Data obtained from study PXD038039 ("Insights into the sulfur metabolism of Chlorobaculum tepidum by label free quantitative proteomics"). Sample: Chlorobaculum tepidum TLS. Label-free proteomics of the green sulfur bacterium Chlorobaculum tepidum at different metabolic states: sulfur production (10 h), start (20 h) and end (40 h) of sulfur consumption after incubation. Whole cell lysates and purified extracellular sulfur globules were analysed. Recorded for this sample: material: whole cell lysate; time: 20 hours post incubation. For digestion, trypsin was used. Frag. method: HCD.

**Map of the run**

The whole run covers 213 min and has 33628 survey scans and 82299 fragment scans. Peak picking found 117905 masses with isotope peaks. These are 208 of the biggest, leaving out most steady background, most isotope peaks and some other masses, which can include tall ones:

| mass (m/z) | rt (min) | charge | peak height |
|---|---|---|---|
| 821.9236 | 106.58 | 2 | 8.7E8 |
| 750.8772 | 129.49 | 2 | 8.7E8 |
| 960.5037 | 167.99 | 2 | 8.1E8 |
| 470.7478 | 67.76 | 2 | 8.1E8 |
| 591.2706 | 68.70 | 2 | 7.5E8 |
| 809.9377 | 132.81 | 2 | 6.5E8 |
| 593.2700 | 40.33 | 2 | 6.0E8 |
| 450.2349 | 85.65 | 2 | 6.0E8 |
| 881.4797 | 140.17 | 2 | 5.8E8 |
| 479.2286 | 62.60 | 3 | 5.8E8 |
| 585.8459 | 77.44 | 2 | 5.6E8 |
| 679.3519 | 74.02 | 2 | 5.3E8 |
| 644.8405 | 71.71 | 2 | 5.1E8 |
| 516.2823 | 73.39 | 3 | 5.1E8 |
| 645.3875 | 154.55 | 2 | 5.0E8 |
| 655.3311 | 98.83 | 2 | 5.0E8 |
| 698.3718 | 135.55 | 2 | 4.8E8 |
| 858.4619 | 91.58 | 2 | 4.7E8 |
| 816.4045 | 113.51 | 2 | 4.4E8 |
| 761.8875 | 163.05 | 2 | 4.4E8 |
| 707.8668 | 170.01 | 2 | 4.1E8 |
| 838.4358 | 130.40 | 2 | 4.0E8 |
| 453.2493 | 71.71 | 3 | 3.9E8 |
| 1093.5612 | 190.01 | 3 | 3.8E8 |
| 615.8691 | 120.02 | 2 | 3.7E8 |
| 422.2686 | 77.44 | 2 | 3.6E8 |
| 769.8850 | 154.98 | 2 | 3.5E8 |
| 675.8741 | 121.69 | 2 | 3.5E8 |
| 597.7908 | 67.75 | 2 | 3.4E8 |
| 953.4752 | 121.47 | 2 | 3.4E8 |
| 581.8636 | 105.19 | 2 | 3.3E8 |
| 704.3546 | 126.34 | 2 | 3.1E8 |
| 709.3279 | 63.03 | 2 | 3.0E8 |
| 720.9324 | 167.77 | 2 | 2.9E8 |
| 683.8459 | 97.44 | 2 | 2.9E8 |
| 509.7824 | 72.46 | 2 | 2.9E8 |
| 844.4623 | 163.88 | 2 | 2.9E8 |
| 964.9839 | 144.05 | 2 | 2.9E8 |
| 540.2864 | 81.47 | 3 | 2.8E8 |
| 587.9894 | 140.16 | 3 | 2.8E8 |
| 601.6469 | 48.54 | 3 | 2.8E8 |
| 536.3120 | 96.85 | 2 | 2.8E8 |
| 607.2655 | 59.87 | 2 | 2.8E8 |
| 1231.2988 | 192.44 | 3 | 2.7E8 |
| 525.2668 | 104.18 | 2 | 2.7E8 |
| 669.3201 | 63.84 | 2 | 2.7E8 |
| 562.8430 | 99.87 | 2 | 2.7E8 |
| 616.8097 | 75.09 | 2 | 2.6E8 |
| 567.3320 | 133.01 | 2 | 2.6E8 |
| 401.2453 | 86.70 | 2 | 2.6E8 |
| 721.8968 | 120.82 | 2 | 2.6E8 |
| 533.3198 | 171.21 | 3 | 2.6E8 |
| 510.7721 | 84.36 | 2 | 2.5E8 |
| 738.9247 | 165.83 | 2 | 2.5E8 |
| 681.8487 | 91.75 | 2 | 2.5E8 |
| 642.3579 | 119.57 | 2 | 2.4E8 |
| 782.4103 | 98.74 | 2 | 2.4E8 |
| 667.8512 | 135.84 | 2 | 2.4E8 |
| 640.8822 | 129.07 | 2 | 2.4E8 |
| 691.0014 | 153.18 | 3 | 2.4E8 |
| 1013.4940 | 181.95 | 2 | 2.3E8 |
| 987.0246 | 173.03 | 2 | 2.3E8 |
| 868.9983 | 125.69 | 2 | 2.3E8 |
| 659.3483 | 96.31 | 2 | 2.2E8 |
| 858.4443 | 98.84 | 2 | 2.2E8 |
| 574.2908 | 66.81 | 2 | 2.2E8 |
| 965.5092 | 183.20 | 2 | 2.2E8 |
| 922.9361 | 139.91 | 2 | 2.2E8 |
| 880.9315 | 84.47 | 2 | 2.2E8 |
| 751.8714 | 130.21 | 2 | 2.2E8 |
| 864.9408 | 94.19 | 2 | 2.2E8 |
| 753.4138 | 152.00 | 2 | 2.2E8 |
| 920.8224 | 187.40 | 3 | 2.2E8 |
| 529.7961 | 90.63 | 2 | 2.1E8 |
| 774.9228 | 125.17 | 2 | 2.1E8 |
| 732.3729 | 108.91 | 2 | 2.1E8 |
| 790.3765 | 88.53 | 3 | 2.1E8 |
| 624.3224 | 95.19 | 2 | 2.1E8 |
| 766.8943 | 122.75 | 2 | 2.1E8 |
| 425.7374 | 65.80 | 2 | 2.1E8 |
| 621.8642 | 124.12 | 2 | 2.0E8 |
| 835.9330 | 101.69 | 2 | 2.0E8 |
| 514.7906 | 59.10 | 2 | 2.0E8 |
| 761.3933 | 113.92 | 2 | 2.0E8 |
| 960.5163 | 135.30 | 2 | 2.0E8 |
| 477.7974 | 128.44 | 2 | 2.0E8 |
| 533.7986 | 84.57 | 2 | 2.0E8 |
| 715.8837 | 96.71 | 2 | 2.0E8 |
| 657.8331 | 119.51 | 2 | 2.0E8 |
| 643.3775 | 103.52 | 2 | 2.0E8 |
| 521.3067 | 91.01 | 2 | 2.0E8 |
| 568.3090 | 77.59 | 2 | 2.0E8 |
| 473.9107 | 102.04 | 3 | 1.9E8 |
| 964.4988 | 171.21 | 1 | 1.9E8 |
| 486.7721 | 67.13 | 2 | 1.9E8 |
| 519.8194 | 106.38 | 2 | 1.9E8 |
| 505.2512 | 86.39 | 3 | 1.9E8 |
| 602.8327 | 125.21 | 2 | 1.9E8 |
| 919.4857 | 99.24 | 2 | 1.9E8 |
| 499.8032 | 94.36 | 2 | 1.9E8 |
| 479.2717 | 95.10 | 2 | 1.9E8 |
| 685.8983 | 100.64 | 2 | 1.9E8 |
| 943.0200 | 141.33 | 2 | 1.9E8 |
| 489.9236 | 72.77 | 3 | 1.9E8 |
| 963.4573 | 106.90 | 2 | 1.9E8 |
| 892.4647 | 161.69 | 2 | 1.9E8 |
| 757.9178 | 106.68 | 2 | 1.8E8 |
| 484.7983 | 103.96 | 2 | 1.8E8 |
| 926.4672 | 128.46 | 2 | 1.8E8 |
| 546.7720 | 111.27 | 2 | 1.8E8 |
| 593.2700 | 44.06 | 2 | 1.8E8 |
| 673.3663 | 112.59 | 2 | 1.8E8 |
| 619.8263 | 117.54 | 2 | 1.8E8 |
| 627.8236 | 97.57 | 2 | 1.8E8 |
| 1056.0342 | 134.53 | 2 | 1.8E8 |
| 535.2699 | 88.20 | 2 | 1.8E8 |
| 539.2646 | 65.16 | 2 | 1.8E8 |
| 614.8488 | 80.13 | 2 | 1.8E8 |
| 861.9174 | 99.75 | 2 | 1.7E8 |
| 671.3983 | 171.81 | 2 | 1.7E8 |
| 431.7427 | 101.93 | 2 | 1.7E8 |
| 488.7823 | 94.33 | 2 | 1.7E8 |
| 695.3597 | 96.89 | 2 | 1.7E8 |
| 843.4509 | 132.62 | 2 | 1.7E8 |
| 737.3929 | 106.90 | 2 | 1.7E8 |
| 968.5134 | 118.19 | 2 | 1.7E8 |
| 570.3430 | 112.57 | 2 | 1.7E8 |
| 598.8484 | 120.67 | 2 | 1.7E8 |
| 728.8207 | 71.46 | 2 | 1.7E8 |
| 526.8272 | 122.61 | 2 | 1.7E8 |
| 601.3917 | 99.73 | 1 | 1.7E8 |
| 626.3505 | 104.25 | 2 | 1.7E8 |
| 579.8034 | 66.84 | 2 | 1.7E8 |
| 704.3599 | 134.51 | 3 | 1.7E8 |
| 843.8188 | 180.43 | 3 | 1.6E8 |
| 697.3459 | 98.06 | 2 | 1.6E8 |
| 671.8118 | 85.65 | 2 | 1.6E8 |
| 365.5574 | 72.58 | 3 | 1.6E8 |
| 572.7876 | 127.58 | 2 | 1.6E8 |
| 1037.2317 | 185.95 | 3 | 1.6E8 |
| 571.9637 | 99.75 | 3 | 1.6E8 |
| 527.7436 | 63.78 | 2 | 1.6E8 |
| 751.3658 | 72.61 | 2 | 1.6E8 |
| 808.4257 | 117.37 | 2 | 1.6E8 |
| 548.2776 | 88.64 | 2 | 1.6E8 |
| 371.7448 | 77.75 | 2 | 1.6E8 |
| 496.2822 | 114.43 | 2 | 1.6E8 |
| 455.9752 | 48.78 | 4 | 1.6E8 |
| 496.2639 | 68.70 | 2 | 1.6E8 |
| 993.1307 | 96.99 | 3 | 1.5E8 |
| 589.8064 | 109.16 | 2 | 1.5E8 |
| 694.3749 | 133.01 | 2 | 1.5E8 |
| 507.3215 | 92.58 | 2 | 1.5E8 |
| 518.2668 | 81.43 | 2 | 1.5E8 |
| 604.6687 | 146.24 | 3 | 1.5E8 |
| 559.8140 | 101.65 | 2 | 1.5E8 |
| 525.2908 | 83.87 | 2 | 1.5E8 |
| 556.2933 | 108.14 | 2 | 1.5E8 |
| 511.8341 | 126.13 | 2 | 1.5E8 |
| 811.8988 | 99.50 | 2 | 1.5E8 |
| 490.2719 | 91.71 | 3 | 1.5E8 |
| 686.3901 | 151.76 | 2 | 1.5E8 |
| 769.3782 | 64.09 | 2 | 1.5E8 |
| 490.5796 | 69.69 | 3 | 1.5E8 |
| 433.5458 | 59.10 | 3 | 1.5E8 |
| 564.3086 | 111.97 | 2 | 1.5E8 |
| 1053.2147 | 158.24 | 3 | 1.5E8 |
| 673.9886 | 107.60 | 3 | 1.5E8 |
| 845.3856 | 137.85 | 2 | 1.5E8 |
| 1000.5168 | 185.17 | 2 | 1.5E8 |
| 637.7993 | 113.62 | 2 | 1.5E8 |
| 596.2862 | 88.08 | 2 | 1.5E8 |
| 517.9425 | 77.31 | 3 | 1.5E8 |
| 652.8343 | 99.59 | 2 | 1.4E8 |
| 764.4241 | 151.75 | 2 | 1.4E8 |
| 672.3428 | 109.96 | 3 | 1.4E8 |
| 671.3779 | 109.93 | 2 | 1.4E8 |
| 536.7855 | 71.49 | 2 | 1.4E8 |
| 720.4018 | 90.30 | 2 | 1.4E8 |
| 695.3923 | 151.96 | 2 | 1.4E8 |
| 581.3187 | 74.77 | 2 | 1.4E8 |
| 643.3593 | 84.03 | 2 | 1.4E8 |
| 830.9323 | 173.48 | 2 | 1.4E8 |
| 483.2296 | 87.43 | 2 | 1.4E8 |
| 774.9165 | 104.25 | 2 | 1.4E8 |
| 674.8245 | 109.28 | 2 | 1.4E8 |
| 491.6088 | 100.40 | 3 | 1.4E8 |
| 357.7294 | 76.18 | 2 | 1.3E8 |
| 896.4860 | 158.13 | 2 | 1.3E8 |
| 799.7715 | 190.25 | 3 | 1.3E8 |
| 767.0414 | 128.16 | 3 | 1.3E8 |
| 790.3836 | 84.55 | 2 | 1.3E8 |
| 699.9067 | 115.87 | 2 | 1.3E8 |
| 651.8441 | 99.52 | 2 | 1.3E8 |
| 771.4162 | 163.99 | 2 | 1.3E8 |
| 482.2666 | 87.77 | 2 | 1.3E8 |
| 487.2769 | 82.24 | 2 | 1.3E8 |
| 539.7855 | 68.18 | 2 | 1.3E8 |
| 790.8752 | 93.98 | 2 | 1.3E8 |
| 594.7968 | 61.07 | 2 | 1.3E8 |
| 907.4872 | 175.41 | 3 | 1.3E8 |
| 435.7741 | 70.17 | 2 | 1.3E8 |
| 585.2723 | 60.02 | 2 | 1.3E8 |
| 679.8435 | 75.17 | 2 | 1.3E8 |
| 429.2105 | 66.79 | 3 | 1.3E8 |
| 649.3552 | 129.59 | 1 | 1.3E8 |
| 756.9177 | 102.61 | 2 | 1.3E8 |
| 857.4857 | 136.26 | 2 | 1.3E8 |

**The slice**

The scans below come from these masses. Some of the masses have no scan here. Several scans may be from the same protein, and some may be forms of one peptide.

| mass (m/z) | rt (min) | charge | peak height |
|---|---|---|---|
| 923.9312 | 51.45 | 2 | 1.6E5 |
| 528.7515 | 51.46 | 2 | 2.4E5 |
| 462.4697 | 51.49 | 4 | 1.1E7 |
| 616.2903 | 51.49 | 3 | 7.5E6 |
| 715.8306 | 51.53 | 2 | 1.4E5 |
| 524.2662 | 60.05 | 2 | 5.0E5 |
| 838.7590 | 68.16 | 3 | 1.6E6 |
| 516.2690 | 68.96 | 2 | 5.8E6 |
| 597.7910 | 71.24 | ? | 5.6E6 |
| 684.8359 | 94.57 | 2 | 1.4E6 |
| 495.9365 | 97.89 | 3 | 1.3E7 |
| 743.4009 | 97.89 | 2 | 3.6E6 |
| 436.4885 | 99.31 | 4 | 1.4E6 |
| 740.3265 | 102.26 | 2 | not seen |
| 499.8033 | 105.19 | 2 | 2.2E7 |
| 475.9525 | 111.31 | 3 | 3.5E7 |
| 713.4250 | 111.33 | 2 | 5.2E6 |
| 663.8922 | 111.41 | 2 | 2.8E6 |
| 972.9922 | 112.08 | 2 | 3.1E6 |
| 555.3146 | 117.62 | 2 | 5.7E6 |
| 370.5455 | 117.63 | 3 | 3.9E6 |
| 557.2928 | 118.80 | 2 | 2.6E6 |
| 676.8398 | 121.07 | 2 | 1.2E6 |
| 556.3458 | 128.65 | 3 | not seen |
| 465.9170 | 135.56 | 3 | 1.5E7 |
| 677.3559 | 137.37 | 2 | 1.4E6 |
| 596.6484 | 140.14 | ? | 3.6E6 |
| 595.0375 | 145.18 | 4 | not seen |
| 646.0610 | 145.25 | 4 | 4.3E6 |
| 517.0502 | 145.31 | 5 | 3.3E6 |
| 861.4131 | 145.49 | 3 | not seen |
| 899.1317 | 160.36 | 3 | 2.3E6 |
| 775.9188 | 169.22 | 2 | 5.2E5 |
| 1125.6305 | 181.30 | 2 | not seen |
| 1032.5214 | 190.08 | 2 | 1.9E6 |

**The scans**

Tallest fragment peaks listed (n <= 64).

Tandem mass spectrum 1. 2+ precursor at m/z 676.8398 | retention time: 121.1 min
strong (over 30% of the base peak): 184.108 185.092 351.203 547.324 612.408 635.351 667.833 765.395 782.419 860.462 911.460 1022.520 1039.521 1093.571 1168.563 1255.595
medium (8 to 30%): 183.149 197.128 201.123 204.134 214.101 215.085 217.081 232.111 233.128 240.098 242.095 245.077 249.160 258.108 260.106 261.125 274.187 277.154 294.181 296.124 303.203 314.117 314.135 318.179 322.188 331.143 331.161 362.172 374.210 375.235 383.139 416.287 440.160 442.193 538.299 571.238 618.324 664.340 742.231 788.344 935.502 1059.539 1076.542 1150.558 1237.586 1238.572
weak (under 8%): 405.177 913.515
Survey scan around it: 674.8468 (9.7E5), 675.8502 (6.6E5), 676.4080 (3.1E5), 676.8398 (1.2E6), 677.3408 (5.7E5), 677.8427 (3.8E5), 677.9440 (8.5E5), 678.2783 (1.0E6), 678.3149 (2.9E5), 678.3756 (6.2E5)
Putative IDs:
1. QMASGLSMPVGFK | confident
What each peak is:
* 547.324 = y5
* 765.395 = y7
* 1093.571 = y11
* 667.833 = prec-H2O^2
* 860.462 = y8-H2O
* 351.203 = y3
* 935.502 = y9
* 314.117 = b3-NH3
* 232.111 = a2
* 1076.542 = y11-NH3
* 294.181 = y2
* 242.095 = b2-H2O
* 260.106 = b2
* 788.344 = b8-H2O
* 277.154 = y2-NH3
* 331.143 = b3

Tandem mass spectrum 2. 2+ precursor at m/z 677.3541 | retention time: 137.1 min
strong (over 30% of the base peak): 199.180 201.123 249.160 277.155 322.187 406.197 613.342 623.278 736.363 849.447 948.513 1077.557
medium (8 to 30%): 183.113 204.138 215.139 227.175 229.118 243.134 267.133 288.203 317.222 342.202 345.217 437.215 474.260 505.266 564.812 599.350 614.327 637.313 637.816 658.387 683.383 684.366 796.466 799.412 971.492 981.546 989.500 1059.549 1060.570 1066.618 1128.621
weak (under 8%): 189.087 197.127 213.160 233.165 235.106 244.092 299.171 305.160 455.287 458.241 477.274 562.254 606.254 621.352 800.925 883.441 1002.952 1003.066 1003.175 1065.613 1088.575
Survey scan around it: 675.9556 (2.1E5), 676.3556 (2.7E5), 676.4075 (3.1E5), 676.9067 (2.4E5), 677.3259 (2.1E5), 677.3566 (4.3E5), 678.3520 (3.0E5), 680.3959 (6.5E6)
Putative IDs:
1. YIEVIIGEDFR | confident
What each peak is:
* 249.160 = a2
* 322.187 = y2
* 736.363 = y6
* 849.447 = y7
* 1077.557 = y9
* 623.278 = y5
* 277.155 = b2
* 406.197 = b3
* 201.123 = int. EV-CO
* 948.513 = y8
* 199.180 = int. II-CO
* 1059.549 = y9-H2O
* 505.266 = b4
* 229.118 = int. EV
* 243.134 = int. IE
* 227.175 = int. II
* 342.202 = int. IEV
* 215.139 = int. IE-CO
* 437.215 = y3
* 305.160 = y2-NH3
* 477.274 = a4
* 213.160 = int. VI
* 606.254 = y5-NH3
* 455.287 = int. IEVI

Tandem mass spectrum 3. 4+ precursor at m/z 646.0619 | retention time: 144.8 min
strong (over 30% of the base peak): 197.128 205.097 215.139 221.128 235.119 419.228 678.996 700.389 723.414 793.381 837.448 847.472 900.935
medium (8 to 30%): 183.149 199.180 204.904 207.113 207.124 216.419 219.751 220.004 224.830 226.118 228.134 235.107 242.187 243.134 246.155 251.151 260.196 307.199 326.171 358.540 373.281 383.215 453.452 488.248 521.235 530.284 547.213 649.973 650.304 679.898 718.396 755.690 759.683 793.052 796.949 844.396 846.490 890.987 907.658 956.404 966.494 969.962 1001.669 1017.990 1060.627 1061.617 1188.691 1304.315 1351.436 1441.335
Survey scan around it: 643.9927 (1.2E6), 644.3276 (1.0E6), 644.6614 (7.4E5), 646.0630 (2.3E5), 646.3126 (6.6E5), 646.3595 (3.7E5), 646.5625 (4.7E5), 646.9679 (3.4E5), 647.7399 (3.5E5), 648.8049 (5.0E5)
Putative IDs:
1. GFINDPHLNDTYDIEHGLFHAR | fairly confident
What each peak is:
* 700.389 = y6
* 900.935 = y15^2
* 678.996 = y17^3
* 837.448 = y7
* 419.228 = y7^2
* 793.381 = y20^3 iso1
* 205.097 = b2
* 844.396 = y14^2
* 966.494 = y8
* 530.284 = y4
* 793.052 = y20^3
* 1017.990 = y17^2
* 246.155 = y2
* 383.215 = y3
Probably co-isolated: EITFSGLQTIKESELLK (3+), giving b2 243.134, y2 260.196, y3 373.281, y6 718.396, y7 846.490, y9 1060.627, y10 1188.691

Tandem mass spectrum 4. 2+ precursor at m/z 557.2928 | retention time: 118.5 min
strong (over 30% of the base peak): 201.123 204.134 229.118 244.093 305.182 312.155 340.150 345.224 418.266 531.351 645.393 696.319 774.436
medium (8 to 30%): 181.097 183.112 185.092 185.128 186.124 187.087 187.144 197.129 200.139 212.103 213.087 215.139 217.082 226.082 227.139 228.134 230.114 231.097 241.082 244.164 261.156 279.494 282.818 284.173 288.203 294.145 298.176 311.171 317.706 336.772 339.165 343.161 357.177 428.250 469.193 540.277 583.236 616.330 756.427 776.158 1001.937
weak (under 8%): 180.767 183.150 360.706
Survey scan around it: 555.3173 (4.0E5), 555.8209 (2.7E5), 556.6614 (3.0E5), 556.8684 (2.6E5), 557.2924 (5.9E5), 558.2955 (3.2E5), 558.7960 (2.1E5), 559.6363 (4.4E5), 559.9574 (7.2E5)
Putative IDs:
1. [-17.0265]-QEVENILTGK | confident
What each peak is:
* 305.182 = y3
* 418.266 = y4
* 774.436 = y7
* 645.393 = y6
* 204.134 = y2
* 229.118 = int. EV
* 201.123 = int. EV-CO
* 244.093 = int. EN
* 340.150 = b3
* 312.155 = a3
* 531.351 = y5
* 696.319 = b6
* 343.161 = int. VEN
* 213.087 = a2
* 756.427 = y7-H2O
* 200.139 = int. NI-CO
* 469.193 = b4
* 241.082 = b2
* 228.134 = int. NI
* 428.250 = y8-H2O^2
* 357.177 = int. ENI
* 186.124 = y2-H2O
* 339.165 = int. ENI-H2O
* 583.236 = b5
* 197.129 = int. LT-H2O
* 226.082 = int. EN-H2O
* 187.144 = int. LT-CO
* 215.139 = int. LT

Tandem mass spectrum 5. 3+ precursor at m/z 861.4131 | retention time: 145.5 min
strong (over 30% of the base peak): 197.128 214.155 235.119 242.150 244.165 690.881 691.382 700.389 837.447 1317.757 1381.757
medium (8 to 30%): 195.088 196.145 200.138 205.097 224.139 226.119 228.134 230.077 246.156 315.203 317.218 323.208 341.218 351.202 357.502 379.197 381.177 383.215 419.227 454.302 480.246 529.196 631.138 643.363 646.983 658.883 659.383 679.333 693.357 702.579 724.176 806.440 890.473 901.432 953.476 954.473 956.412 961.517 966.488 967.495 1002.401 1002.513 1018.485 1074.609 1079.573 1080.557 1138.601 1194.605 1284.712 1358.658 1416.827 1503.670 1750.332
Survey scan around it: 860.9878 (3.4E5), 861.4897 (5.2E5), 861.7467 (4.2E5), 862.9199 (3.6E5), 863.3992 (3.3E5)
Putative IDs:
1. GFINDPHLNDTYDIEHGLFHAR via the M+1 peak | tentative
2. GFINDPHLN[+0.9840]DTYDIEHGLFHAR | doubtful
What each peak is, assuming the first:
* 700.389 = y6
* 837.447 = y7
* 1079.573 = y9
* 967.495 = y8 iso1
* 419.227 = y7^2
* 966.488 = y8
* 205.097 = b2
* 1194.605 = y10
* 643.363 = y5
* 246.156 = y2
* 383.215 = y3
* 679.333 = y11^2

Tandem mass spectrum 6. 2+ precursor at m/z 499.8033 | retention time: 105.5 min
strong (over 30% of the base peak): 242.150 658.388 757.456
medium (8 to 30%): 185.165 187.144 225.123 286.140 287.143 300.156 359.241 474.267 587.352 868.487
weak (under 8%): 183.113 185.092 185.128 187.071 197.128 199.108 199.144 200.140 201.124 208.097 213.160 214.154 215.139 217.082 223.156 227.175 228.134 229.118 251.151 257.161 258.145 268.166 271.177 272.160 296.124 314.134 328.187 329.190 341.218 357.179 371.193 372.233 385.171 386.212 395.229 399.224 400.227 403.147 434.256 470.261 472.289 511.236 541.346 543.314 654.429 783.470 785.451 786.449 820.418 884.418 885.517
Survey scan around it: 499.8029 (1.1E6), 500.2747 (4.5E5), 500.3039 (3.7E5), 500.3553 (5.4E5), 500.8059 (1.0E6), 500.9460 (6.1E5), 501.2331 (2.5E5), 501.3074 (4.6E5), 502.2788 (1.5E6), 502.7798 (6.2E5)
Putative IDs:
1. LQVAIDAIR | confident
What each peak is:
* 757.456 = y7
* 658.388 = y6
* 242.150 = b2
* 359.241 = y3
* 587.352 = y5
* 868.487 = y8-NH3
* 225.123 = b2-NH3
* 474.267 = y4
* 300.156 = int. AID
* 434.256 = y8-H2O^2
* 341.218 = b3
* 885.517 = y8
* 395.229 = b4-NH3
* 229.118 = int. ID
* 371.193 = int. AIDA
* 228.134 = int. QV
* 200.140 = int. QV-CO
* 187.071 = int. DA
* 399.224 = int. VAID
* 214.154 = a2
* 201.124 = int. ID-CO
* 271.177 = y2-NH3
* 185.128 = int. AI

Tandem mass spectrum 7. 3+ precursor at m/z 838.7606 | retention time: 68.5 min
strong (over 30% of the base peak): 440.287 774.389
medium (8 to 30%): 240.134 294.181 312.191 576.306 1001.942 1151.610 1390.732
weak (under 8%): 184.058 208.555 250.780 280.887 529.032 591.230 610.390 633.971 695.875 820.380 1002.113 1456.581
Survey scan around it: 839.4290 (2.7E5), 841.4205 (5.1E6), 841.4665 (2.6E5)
Putative IDs: not identified

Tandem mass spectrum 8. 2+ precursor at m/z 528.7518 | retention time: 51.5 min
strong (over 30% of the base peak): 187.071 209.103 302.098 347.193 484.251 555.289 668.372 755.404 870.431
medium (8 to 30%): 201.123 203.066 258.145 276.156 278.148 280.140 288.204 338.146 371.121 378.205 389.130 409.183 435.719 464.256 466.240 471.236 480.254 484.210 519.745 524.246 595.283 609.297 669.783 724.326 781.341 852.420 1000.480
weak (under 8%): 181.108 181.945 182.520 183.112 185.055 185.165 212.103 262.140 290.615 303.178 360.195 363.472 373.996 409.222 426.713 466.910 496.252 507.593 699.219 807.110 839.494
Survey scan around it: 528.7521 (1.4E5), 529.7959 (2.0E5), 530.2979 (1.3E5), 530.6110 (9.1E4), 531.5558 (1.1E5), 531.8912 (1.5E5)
Putative IDs:
1. DADSIAHAEK | confident
What each peak is:
* 555.289 = y5
* 187.071 = b2
* 870.431 = y8
* 755.404 = y7
* 484.251 = y4
* 347.193 = y3
* 668.372 = y6
* 302.098 = b3
* 209.103 = int. AH
* 389.130 = b4
* 371.121 = b4-H2O
* 435.719 = y8^2
* 280.140 = int. AHA
* 203.066 = int. DS
* 409.183 = int. AHAE
* 378.205 = y7^2
* 471.236 = y9^2
* 519.745 = prec-H2O^2
* 258.145 = y2-H2O
* 338.146 = int. HAE
* 278.148 = y5^2
* 466.240 = y4-H2O
* 201.123 = int. SI
* 276.156 = y2
* 852.420 = y8-H2O
* 781.341 = b8
* 185.055 = int. DS-H2O
* 409.222 = int. SIAH
* 426.713 = y8-H2O^2
* 183.112 = int. SI-H2O
* 181.108 = int. AH-CO

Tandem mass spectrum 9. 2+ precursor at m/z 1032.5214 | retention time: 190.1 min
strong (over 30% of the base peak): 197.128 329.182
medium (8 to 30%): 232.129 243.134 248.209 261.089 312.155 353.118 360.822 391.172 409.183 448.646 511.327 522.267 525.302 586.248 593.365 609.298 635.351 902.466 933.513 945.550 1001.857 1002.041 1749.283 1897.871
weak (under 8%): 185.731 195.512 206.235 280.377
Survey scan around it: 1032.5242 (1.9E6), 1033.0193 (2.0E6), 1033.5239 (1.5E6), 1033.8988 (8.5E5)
Putative IDs:
1. LLSNPIMEDFSFELVPVN | tentative
What each peak is:
* 329.182 = y3
* 232.129 = y2
* 312.155 = y3-NH3
* 525.302 = b5

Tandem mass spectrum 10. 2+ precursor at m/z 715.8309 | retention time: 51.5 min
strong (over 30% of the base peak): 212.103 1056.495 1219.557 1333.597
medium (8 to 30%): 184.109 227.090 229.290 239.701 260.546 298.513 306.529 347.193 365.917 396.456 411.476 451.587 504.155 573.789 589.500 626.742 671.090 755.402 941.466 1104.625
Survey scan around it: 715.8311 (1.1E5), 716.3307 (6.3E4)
Putative IDs:
1. PNYDADSIAHAEK | confident
What each peak is:
* 212.103 = b2
* 1219.557 = y11
* 1056.495 = y10
* 1333.597 = y12
* 755.402 = y7
* 941.466 = y9
* 347.193 = y3
* 184.109 = a2

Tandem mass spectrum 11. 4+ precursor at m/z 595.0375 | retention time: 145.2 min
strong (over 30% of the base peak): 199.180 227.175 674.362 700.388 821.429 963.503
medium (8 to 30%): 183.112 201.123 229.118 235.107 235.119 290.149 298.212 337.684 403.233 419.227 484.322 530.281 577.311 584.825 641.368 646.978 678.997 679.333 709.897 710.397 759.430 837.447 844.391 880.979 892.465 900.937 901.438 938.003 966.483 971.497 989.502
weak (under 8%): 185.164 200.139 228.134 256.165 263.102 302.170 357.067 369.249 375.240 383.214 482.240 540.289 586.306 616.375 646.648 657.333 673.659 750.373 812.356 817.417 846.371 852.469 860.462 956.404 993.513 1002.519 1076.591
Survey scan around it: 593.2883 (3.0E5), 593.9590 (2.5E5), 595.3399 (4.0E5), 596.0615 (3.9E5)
Against scan 3, this peptide measures about 204.10 Da lighter. Recurring here: that scan's y4, y6, y7, y7^2, y8, y14^2, y15^2 and y17^3.
Putative IDs:
1. INDPHLNDTYDIEHGLFHAR | confident
What each peak is:
* 700.388 = y6
* 679.333 = y11^2
* 837.447 = y7
* 901.438 = y15^2 iso1
* 419.227 = y7^2
* 678.997 = y17^3
* 966.483 = y8
* 646.978 = y16^3 iso1
* 900.937 = y15^2
* 844.391 = y14^2
* 530.281 = y4
* 228.134 = b2
* 383.214 = y3
* 200.139 = a2
* 540.289 = y9^2
* 646.648 = y16^3

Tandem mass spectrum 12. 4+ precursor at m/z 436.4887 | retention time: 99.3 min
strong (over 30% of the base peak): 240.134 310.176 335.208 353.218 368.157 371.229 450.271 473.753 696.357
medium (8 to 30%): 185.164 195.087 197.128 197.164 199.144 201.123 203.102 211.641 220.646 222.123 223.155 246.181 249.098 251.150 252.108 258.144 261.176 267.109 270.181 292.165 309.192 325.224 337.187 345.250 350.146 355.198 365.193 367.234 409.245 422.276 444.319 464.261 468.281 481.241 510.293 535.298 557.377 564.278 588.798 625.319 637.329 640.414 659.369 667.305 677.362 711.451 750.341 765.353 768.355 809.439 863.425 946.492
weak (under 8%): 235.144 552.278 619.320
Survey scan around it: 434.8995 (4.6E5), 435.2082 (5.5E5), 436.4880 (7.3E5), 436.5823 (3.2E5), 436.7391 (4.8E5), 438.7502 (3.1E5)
Putative IDs:
1. EKLPVTEHIADTVYK | confident
What each peak is:
* 353.218 = b3-H2O
* 310.176 = y2
* 371.229 = b3
* 368.157 = int. TEH
* 696.357 = y6
* 240.134 = b2-H2O
* 473.753 = y8^2
* 450.271 = b4-H2O
* 809.439 = y7
* 197.128 = int. PV
* 468.281 = b4
* 223.155 = int. HI-CO
* 251.150 = int. HI
* 588.798 = y10^2
* 258.144 = b2
* 249.098 = int. EH-H2O
* 625.319 = y5
* 267.109 = int. EH
* 510.293 = y4
* 409.245 = y3
* 481.241 = int. TEHI
* 946.492 = y8
* 564.278 = int. PVTEH
* 292.165 = y2-H2O
* 350.146 = int. TEH-H2O
* 201.123 = int. VT
* 677.362 = int. PVTEHI
Probably co-isolated: GHGLVADDVVVVK (3+), giving b2 195.087, y2 246.181, b3 252.108, y3 345.250, b4 365.193, y4 444.319, b5 464.261, b6 535.298, b8 765.353

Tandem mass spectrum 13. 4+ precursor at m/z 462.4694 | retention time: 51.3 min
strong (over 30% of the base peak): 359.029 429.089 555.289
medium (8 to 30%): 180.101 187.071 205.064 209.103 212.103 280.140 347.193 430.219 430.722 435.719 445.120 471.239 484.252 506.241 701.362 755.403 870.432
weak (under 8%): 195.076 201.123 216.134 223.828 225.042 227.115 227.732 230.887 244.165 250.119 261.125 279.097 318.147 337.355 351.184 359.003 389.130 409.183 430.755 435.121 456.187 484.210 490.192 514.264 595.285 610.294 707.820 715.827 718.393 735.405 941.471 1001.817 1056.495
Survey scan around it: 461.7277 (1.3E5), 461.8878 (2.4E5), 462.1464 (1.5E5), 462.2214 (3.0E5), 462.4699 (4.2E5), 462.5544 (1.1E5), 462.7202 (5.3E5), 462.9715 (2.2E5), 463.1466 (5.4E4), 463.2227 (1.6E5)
Against scan 10, the neutral mass is about 416.20 Da heavier. The peaks in common include scan 10's y3, y7, y9 and y10.
Putative IDs:
1. GGSSKPNYDADSIAHAEK | confident
What each peak is:
* 555.289 = y5
* 755.403 = y7
* 484.252 = y4
* 347.193 = y3
* 870.432 = y8
* 435.719 = y8^2
* 280.140 = int. AHA
* 471.239 = y9^2
* 715.827 = y13^2
* 409.183 = int. AHAE
* 1056.495 = y10
* 514.264 = b6
* 490.192 = int. PNYD
* 941.471 = y9
* 389.130 = int. DADS

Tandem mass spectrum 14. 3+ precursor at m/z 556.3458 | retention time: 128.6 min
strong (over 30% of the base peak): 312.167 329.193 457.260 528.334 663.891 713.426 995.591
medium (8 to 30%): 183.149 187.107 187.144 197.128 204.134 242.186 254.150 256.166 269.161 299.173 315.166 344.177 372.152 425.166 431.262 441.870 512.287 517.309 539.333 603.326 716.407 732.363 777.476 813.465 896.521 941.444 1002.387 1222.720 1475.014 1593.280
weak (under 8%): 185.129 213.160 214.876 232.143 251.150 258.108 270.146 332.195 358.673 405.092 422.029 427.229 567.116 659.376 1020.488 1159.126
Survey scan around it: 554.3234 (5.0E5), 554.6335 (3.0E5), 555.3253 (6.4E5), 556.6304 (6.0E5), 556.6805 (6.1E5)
Putative IDs:
1. IKVTLRPSILDVQGK | confident
What each peak is:
* 713.426 = y13^2
* 663.891 = y12^2
* 204.134 = y2
* 777.476 = y14^2
* 431.262 = y4
* 315.166 = y3-NH3
* 242.186 = b2
* 187.107 = y2-NH3
* 659.376 = y6
* 332.195 = y3

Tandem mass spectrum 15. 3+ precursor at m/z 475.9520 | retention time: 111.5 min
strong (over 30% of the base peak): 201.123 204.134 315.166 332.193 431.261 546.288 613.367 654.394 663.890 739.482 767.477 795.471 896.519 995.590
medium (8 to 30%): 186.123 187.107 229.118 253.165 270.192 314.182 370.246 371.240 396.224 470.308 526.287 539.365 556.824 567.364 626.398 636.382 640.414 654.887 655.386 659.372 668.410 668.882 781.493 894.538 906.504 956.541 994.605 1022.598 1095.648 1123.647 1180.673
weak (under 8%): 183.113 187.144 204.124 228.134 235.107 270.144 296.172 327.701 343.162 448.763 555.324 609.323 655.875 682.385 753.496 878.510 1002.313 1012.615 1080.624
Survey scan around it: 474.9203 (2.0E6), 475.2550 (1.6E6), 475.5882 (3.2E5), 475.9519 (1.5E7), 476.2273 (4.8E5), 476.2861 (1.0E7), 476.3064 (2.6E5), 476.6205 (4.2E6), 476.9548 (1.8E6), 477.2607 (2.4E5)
Against scan 14, the neutral mass is about 241.18 Da lighter. Recurring here: that scan's y2, y3, y4, y6 and y12^2.
Putative IDs:
1. VTLRPSILDVQGK | confident
What each peak is:
* 663.890 = y12^2
* 204.134 = y2
* 546.288 = y5
* 613.367 = y11^2
* 315.166 = y3-NH3
* 739.482 = a7
* 767.477 = b7
* 431.261 = y4
* 654.394 = b6
* 332.193 = y3
* 995.590 = b9
* 201.123 = b2
* 659.372 = y6
* 314.182 = y3-H2O
* 956.541 = y9
* 626.398 = a6
* 371.240 = int. TLR
* 655.386 = y12-H2O^2 iso1
* 186.123 = y2-H2O
* 187.107 = y2-NH3
* 636.382 = b6-H2O
* 654.887 = y12-H2O^2
* 470.308 = b4
* 567.364 = b5
* 270.192 = int. LR
* 229.118 = int. LD
* 556.824 = y10^2
* 526.287 = int. PSILD
* 539.365 = a5
* 228.134 = int. VQ
* 183.113 = b2-H2O
* 343.162 = int. DVQ
* 327.701 = b6^2

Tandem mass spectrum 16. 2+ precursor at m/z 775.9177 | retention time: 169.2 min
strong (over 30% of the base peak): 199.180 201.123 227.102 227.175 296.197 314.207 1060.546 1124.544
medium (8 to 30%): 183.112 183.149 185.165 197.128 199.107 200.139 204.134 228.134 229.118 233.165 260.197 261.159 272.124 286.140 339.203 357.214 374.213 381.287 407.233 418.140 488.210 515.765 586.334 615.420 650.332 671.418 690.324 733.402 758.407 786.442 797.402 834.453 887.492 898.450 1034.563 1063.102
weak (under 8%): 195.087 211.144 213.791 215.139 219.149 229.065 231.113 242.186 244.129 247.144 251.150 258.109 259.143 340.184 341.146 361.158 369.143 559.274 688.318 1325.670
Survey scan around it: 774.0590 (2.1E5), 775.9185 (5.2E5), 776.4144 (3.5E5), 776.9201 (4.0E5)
Putative IDs:
1. LLSIPETFGWM[+15.9949]LK | confident
What each peak is:
* 296.197 = b3-H2O
* 1060.546 = y9-CH4SO
* 227.175 = b2
* 199.180 = a2
* 1124.544 = y9
* 314.207 = b3
* 733.402 = y6-CH4SO
* 898.450 = y7
* 650.332 = y5
* 834.453 = y7-CH4SO
* 586.334 = y5-CH4SO
* 260.197 = y2
* 407.233 = y3
* 797.402 = y6
* 340.184 = int. IPE
* 242.186 = y2-H2O

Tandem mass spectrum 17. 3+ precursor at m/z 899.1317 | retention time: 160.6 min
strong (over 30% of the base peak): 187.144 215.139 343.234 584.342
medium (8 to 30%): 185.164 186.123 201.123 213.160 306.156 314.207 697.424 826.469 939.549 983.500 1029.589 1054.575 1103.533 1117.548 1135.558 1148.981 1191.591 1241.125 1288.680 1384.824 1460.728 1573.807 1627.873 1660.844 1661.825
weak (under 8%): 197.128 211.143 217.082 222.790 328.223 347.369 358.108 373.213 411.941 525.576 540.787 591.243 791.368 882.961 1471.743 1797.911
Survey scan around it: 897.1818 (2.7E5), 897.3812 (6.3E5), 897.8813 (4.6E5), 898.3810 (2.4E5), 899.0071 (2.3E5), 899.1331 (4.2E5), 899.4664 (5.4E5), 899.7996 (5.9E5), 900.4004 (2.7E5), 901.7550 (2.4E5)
Putative IDs:
1. TLVISTDPAHSLGDSFDIELGPSPVK | confident
What each peak is:
* 215.139 = b2
* 187.144 = a2
* 584.342 = y6
* 343.234 = y3
* 697.424 = y7
* 1660.844 = y16
* 1460.728 = y14
* 314.207 = b3
* 939.549 = y9
* 826.469 = y8
* 185.164 = int. LV-CO
* 1241.125 = y24^2
* 1288.680 = y12
* 983.500 = y19^2
* 213.160 = int. LV
* 1573.807 = y15
* 1191.591 = y23^2
* 201.123 = int. IS
* 306.156 = int. PAH
* 1054.575 = y10
* 197.128 = b2-H2O
* 1797.911 = y17
* 217.082 = int. TD

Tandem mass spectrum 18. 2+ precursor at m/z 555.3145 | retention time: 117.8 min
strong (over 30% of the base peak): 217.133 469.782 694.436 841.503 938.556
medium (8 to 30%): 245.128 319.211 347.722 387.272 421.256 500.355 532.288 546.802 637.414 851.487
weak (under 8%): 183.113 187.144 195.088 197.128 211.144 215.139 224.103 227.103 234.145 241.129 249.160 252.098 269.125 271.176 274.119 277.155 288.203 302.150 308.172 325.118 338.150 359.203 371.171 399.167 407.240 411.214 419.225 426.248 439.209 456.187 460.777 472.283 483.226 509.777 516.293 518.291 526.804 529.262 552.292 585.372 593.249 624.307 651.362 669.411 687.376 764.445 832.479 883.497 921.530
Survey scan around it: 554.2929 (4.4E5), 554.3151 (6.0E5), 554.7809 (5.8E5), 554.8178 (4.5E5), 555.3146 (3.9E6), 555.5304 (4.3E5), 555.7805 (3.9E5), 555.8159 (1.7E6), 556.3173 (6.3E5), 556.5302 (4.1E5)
Putative IDs:
1. GNPFGHLVLR | confident
What each peak is:
* 469.782 = y8^2
* 694.436 = y6
* 938.556 = y8
* 841.503 = y7
* 217.133 = int. PF-CO
* 500.355 = y4
* 637.414 = y5
* 421.256 = y7^2
* 387.272 = y3
* 347.722 = y6^2
* 319.211 = y5^2
* 245.128 = int. PF
* 546.802 = prec-NH3^2
* 269.125 = b3
* 252.098 = b3-NH3
* 288.203 = y2
* 302.150 = int. PFG
* 518.291 = y9-NH3^2
* 651.362 = int. PFGHLV
* 552.292 = int. PFGHL
* 241.129 = a3
* 439.209 = int. PFGH
* 195.088 = int. GH
* 308.172 = int. GHL
* 399.167 = b4-NH3
* 456.187 = b5-NH3
* 526.804 = y9^2
* 271.176 = y2-NH3
* 593.249 = b6-NH3
* 407.240 = int. GHLV
* 921.530 = y8-NH3

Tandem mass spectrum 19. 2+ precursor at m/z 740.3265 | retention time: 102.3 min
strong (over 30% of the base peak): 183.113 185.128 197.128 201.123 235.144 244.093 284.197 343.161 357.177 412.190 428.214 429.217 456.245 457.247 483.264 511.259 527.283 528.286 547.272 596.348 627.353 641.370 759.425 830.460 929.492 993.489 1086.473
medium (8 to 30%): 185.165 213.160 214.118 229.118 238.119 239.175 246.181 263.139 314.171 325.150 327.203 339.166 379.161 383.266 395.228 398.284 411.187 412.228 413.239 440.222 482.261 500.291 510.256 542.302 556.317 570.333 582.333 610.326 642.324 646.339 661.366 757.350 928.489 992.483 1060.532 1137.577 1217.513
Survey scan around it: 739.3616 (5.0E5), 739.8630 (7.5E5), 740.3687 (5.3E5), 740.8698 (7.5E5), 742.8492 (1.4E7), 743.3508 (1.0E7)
Putative IDs:
1. VYMDDVDGQYFK | fairly confident
What each peak is:
* 235.144 = a2
* 457.247 = y3
* 1086.473 = y9
* 1217.513 = y10
* 263.139 = b2
* 440.222 = y3-NH3
* 757.350 = y6
* 642.324 = y5

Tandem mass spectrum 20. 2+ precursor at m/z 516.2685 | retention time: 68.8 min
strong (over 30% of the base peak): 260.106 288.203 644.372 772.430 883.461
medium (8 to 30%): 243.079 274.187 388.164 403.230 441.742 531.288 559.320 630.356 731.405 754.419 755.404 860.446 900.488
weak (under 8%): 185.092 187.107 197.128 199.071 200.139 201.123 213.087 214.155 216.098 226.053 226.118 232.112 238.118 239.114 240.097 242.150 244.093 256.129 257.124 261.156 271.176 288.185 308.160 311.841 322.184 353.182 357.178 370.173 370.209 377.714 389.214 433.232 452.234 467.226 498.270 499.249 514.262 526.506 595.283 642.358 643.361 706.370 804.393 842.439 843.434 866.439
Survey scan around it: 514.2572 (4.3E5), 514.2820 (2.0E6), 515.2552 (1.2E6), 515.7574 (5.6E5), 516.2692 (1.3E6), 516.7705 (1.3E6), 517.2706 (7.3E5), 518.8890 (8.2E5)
Putative IDs:
1. MQQLQDLR | confident
What each peak is:
* 772.430 = y6
* 288.203 = y2
* 644.372 = y5
* 260.106 = b2
* 883.461 = y7-NH3
* 531.288 = y4
* 755.404 = y6-NH3
* 243.079 = b2-NH3
* 900.488 = y7
* 441.742 = y7-H2O^2
* 754.419 = y6-H2O
* 388.164 = b3
* 403.230 = y3
* 257.124 = int. QQ
* 514.262 = y4-NH3
* 498.270 = int. QQLQ
* 244.093 = int. QD
* 242.150 = int. QL
* 232.112 = a2
* 216.098 = int. QD-CO
* 357.178 = int. LQD
* 377.714 = y6-H2O^2
* 370.209 = int. QQL
* 271.176 = y2-NH3
* 214.155 = int. QL-CO

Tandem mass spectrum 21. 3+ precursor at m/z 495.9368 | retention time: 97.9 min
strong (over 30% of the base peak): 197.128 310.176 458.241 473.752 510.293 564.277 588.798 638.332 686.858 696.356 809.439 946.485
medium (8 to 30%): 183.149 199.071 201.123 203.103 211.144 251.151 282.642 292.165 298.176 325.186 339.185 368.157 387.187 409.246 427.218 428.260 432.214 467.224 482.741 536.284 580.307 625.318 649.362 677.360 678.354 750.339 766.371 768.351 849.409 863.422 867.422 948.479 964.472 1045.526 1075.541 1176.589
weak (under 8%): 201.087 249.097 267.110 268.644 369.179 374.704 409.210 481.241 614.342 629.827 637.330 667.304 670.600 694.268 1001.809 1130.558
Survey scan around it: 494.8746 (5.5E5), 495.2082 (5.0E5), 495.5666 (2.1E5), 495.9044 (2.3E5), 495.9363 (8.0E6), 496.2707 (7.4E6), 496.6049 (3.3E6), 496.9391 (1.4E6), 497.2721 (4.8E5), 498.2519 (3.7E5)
Relative to scan 12, this peptide measures about 257.14 Da lighter. Shared peaks include scan 12's y2, y3, y4, y5, y6, y7, y8^2 and y10^2. Moved by the same mass: scan 12's b4 to 211.144 (b2 here).
Putative IDs:
1. LPVTEHIADTVYK | confident
What each peak is:
* 696.356 = y6
* 310.176 = y2
* 564.277 = int. PVTEH
* 809.439 = y7
* 588.798 = y10^2
* 638.332 = y11^2
* 473.752 = y8^2
* 197.128 = int. PV
* 458.241 = y12^3
* 686.858 = y12^2
* 510.293 = y4
* 368.157 = int. TEH
* 1176.589 = y10
* 211.144 = b2
* 183.149 = a2
* 677.360 = b6
* 427.218 = int. PVTE
* 625.318 = y5
* 467.224 = int. VTEH
* 1075.541 = y9
* 298.176 = int. PVT
* 292.165 = y2-H2O
* 387.187 = int. ADTV
* 201.123 = int. VT
* 339.185 = b6^2
* 251.151 = int. HI
* 649.362 = a6
* 409.246 = y3
* 267.110 = int. EH
* 481.241 = int. TEHI
* 249.097 = int. EH-H2O

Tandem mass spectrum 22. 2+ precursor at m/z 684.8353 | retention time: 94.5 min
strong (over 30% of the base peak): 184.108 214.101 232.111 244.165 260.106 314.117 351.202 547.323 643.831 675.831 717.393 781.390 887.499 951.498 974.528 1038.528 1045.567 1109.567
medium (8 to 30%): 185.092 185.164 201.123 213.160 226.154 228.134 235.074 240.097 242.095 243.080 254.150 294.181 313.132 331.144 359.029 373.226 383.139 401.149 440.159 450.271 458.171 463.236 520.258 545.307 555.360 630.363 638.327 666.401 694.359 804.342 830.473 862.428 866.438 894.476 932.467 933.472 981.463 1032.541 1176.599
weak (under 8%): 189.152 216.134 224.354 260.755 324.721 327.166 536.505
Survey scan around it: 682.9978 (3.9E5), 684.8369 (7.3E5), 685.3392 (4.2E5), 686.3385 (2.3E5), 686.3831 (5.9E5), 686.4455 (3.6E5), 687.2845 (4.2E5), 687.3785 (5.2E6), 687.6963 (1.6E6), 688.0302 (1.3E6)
Compared with scan 1, the neutral mass is about 15.99 Da heavier. The peaks in common include scan 1's b2, b3, y2, y3 and y5. Shifted by that mass: scan 1's y7 to 781.390, y9 to 951.498, y11 to 1109.567.
Putative IDs:
1. QMASGLSM[+15.9949]PVGFK | confident
What each peak is:
* 547.323 = y5
* 1045.567 = y11-CH4SO
* 781.390 = y7
* 351.202 = y3
* 717.393 = y7-CH4SO
* 974.528 = y10-CH4SO
* 1109.567 = y11
* 887.499 = y9-CH4SO
* 314.117 = b3-NH3
* 1038.528 = y10
* 675.831 = prec-H2O^2
* 951.498 = y9
* 260.106 = b2
* 232.111 = a2
* 242.095 = b2-H2O
* 254.150 = int. PVG
* 331.144 = b3
* 630.363 = y6-CH4SO
* 694.359 = y6
* 894.476 = y8
* 243.080 = b2-NH3
* 294.181 = y2
* 401.149 = b4-NH3
* 804.342 = b8-H2O
* 201.123 = int. LS
* 458.171 = b5-NH3
* 313.132 = b3-H2O
* 830.473 = y8-CH4SO
* 235.074 = int. SM[+15.9949]
* 450.271 = y4

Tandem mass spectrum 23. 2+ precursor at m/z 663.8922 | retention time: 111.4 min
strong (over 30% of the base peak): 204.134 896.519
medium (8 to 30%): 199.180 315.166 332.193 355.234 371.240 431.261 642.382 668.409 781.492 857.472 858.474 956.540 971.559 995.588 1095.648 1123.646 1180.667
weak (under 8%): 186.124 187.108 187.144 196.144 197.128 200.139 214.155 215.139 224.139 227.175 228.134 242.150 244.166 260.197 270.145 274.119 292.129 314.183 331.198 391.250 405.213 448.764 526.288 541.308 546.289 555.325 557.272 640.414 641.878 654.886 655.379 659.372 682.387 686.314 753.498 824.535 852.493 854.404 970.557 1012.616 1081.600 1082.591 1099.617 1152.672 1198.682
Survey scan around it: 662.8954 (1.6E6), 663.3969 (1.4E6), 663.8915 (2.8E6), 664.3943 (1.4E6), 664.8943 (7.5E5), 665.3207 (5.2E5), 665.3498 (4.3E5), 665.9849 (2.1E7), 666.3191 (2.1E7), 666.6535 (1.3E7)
Against scan 15, this peptide measures about 99.06 Da lighter. Shared peaks include scan 15's y2, y3, y4, y5, y6 and y9. Shifted by that mass: that scan's b4 to 371.240 (b3 here), b6 to 555.325 (b5 here), b7 to 668.409 (b6 here), b9 to 896.519 (b8 here).
Putative IDs:
1. TLRPSILDVQGK | confident
What each peak is:
* 896.519 = b8
* 204.134 = y2
* 1123.646 = b10
* 995.588 = b9
* 315.166 = y3-NH3
* 1095.648 = a10
* 431.261 = y4
* 199.180 = int. IL-CO
* 371.240 = b3
* 781.492 = b7
* 1180.667 = b11
* 668.409 = b6
* 956.540 = y9
* 332.193 = y3
* 655.379 = prec-NH3^2
* 314.183 = y3-H2O
* 448.764 = b8^2
* 227.175 = int. IL
* 187.144 = a2
* 186.124 = y2-H2O
* 753.498 = a7
* 187.108 = y2-NH3
* 546.289 = y5
* 640.414 = a6
* 526.288 = int. PSILD
* 1152.672 = a11
* 215.139 = b2
* 197.128 = b2-H2O
* 228.134 = int. VQ
* 555.325 = b5
* 659.372 = y6
* 391.250 = b7^2
* 654.886 = prec-H2O^2
* 200.139 = int. VQ-CO

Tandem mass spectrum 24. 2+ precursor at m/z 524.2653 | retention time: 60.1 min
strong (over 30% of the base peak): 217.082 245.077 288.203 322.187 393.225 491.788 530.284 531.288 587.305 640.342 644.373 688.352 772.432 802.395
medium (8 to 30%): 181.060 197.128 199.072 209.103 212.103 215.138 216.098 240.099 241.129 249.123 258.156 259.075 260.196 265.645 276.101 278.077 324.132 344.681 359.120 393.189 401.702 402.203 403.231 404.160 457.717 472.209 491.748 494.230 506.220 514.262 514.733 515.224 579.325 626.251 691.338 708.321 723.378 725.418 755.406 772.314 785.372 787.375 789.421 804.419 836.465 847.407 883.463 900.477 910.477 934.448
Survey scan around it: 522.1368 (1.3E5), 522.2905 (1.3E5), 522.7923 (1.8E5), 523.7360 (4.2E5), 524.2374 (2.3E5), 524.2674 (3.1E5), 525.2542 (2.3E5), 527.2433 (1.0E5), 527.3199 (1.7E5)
Compared with scan 20, the neutral mass is about 15.99 Da heavier. Recurring here: that scan's y2, y3, y4, y5 and y6. Shifted by that mass: scan 20's b2 to 276.101, b3 to 404.160.
Putative IDs:
1. M[+15.9949]QQLQDLR | confident
What each peak is:
* 288.203 = y2
* 772.432 = y6
* 644.373 = y5
* 531.288 = y4
* 404.160 = b3
* 276.101 = b2
* 403.231 = y3
* 755.406 = y6-NH3
* 883.463 = y7-NH3
* 259.075 = b2-NH3
* 514.262 = y4-NH3
* 212.103 = b2-CH4SO

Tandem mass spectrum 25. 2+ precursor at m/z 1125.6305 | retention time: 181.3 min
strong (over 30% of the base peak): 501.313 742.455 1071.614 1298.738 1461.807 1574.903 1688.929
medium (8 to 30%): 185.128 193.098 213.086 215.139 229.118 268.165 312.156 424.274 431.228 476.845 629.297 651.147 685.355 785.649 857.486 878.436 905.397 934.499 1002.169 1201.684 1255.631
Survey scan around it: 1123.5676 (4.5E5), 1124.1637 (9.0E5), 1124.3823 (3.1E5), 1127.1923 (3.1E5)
Putative IDs:
1. ALTYLNLYNITIDQIVINR | confident
What each peak is:
* 1461.807 = y12
* 1688.929 = y14
* 1071.614 = y9
* 1298.738 = y11
* 742.455 = y6
* 501.313 = y4
* 268.165 = b3-H2O
* 185.128 = b2
* 431.228 = b4-H2O
* 857.486 = y7
* 229.118 = int. ID
* 215.139 = int. LT
* 934.499 = b8-H2O

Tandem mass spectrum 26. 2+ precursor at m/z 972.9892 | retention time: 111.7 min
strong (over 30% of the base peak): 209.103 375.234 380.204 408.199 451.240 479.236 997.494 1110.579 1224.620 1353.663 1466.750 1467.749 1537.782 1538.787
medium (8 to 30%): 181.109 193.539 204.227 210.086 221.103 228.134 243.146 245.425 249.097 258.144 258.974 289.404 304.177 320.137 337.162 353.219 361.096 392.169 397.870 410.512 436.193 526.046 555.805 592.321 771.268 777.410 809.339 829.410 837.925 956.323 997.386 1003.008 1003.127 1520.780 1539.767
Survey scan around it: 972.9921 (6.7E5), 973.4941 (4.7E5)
Putative IDs:
1. AAQHALENLGYSSVESIR | confident
What each peak is:
* 1538.787 = y14 iso1
* 1467.749 = y13 iso1
* 1466.750 = y13
* 479.236 = b5
* 1353.663 = y12
* 1537.782 = y14
* 997.494 = y9
* 1224.620 = y11
* 408.199 = b4
* 451.240 = a5
* 209.103 = int. HA
* 380.204 = a4
* 1110.579 = y10
* 375.234 = y3
* 837.925 = y15^2
* 592.321 = b6
* 777.410 = y7
* 181.109 = int. HA-CO
* 337.162 = int. AQH
* 228.134 = int. NL
* 243.146 = a3

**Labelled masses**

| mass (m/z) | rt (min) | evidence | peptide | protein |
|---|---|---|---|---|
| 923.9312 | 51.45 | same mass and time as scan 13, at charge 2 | GGSSKPNYDADSIAHAEK | aroF |
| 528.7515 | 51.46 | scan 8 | DADSIAHAEK | aroF |
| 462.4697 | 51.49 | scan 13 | GGSSKPNYDADSIAHAEK | aroF |
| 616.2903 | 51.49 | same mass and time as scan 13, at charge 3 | GGSSKPNYDADSIAHAEK | aroF |
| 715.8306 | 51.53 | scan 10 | PNYDADSIAHAEK | aroF |
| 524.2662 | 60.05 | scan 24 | M[+15.9949]QQLQDLR | aroF |
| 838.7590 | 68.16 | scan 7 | unknown | - |
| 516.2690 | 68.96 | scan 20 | MQQLQDLR | aroF |
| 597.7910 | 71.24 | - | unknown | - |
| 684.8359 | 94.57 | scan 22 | QMASGLSM[+15.9949]PVGFK | aroF |
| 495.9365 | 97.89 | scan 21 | LPVTEHIADTVYK | aroF |
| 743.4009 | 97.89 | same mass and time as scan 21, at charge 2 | LPVTEHIADTVYK | aroF |
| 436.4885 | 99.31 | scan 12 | EKLPVTEHIADTVYK | aroF |
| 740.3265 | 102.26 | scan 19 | VYMDDVDGQYFK | arsenite-transporting ATPase (Q8KG52) |
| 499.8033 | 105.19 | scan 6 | LQVAIDAIR | aroF |
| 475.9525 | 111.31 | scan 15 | VTLRPSILDVQGK | purS |
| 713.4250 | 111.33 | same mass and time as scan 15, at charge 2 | VTLRPSILDVQGK | purS |
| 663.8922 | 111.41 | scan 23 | TLRPSILDVQGK | purS |
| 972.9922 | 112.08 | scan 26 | AAQHALENLGYSSVESIR | purS |
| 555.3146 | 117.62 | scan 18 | GNPFGHLVLR | aroF |
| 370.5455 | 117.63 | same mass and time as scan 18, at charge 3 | GNPFGHLVLR | aroF |
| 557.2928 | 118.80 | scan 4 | [-17.0265]-QEVENILTGK | aroF |
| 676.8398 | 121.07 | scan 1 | QMASGLSMPVGFK | aroF |
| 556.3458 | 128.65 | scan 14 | IKVTLRPSILDVQGK | purS |
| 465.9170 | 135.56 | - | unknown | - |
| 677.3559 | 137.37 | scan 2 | YIEVIIGEDFR | purS |
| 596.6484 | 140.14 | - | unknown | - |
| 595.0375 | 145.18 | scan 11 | INDPHLNDTYDIEHGLFHAR | aroF |
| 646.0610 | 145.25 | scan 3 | GFINDPHLNDTYDIEHGLFHAR | aroF |
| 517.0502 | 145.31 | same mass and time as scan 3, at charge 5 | GFINDPHLNDTYDIEHGLFHAR | aroF |
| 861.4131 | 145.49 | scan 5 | GFINDPHLNDTYDIEHGLFHAR via the M+1 peak (uncertain) | aroF |
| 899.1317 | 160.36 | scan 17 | TLVISTDPAHSLGDSFDIELGPSPVK | arsenite-transporting ATPase (Q8KG52) |
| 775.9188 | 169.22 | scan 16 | LLSIPETFGWM[+15.9949]LK | arsenite-transporting ATPase (Q8KG52) |
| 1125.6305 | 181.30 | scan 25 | ALTYLNLYNITIDQIVINR | arsenite-transporting ATPase (Q8KG52) |
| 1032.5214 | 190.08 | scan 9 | LLSNPIMEDFSFELVPVN (uncertain) | purS, if the peptide is right |

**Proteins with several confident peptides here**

- Scans 1, 3, 4, 5, 6, 8, 10, 11, 12, 13, 18, 20, 21, 22 and 24: 12 peptides of Phospho-2-dehydro-3-deoxyheptonate aldolase (aroF, Q8KDR4). These scans cover residues 1-8, 23-37, 40-49, 105-126, 173-185, 192-200 and 224-251 of its 353 residues.
- Scans 2, 14, 15, 23 and 26: 5 peptides of Phosphoribosylformylglycinamidine synthase subunit PurS (purS, Q8KCS4). These scans cover residues 7-39 and 43-53 of its 84 residues. Scan 9 may belong here too.
- Scans 16, 17, 19 and 25: 4 peptides of arsenite-transporting ATPase (CT0116, Q8KG52). These scans cover residues 32-57, 141-153 and 229-259 of its 398 residues.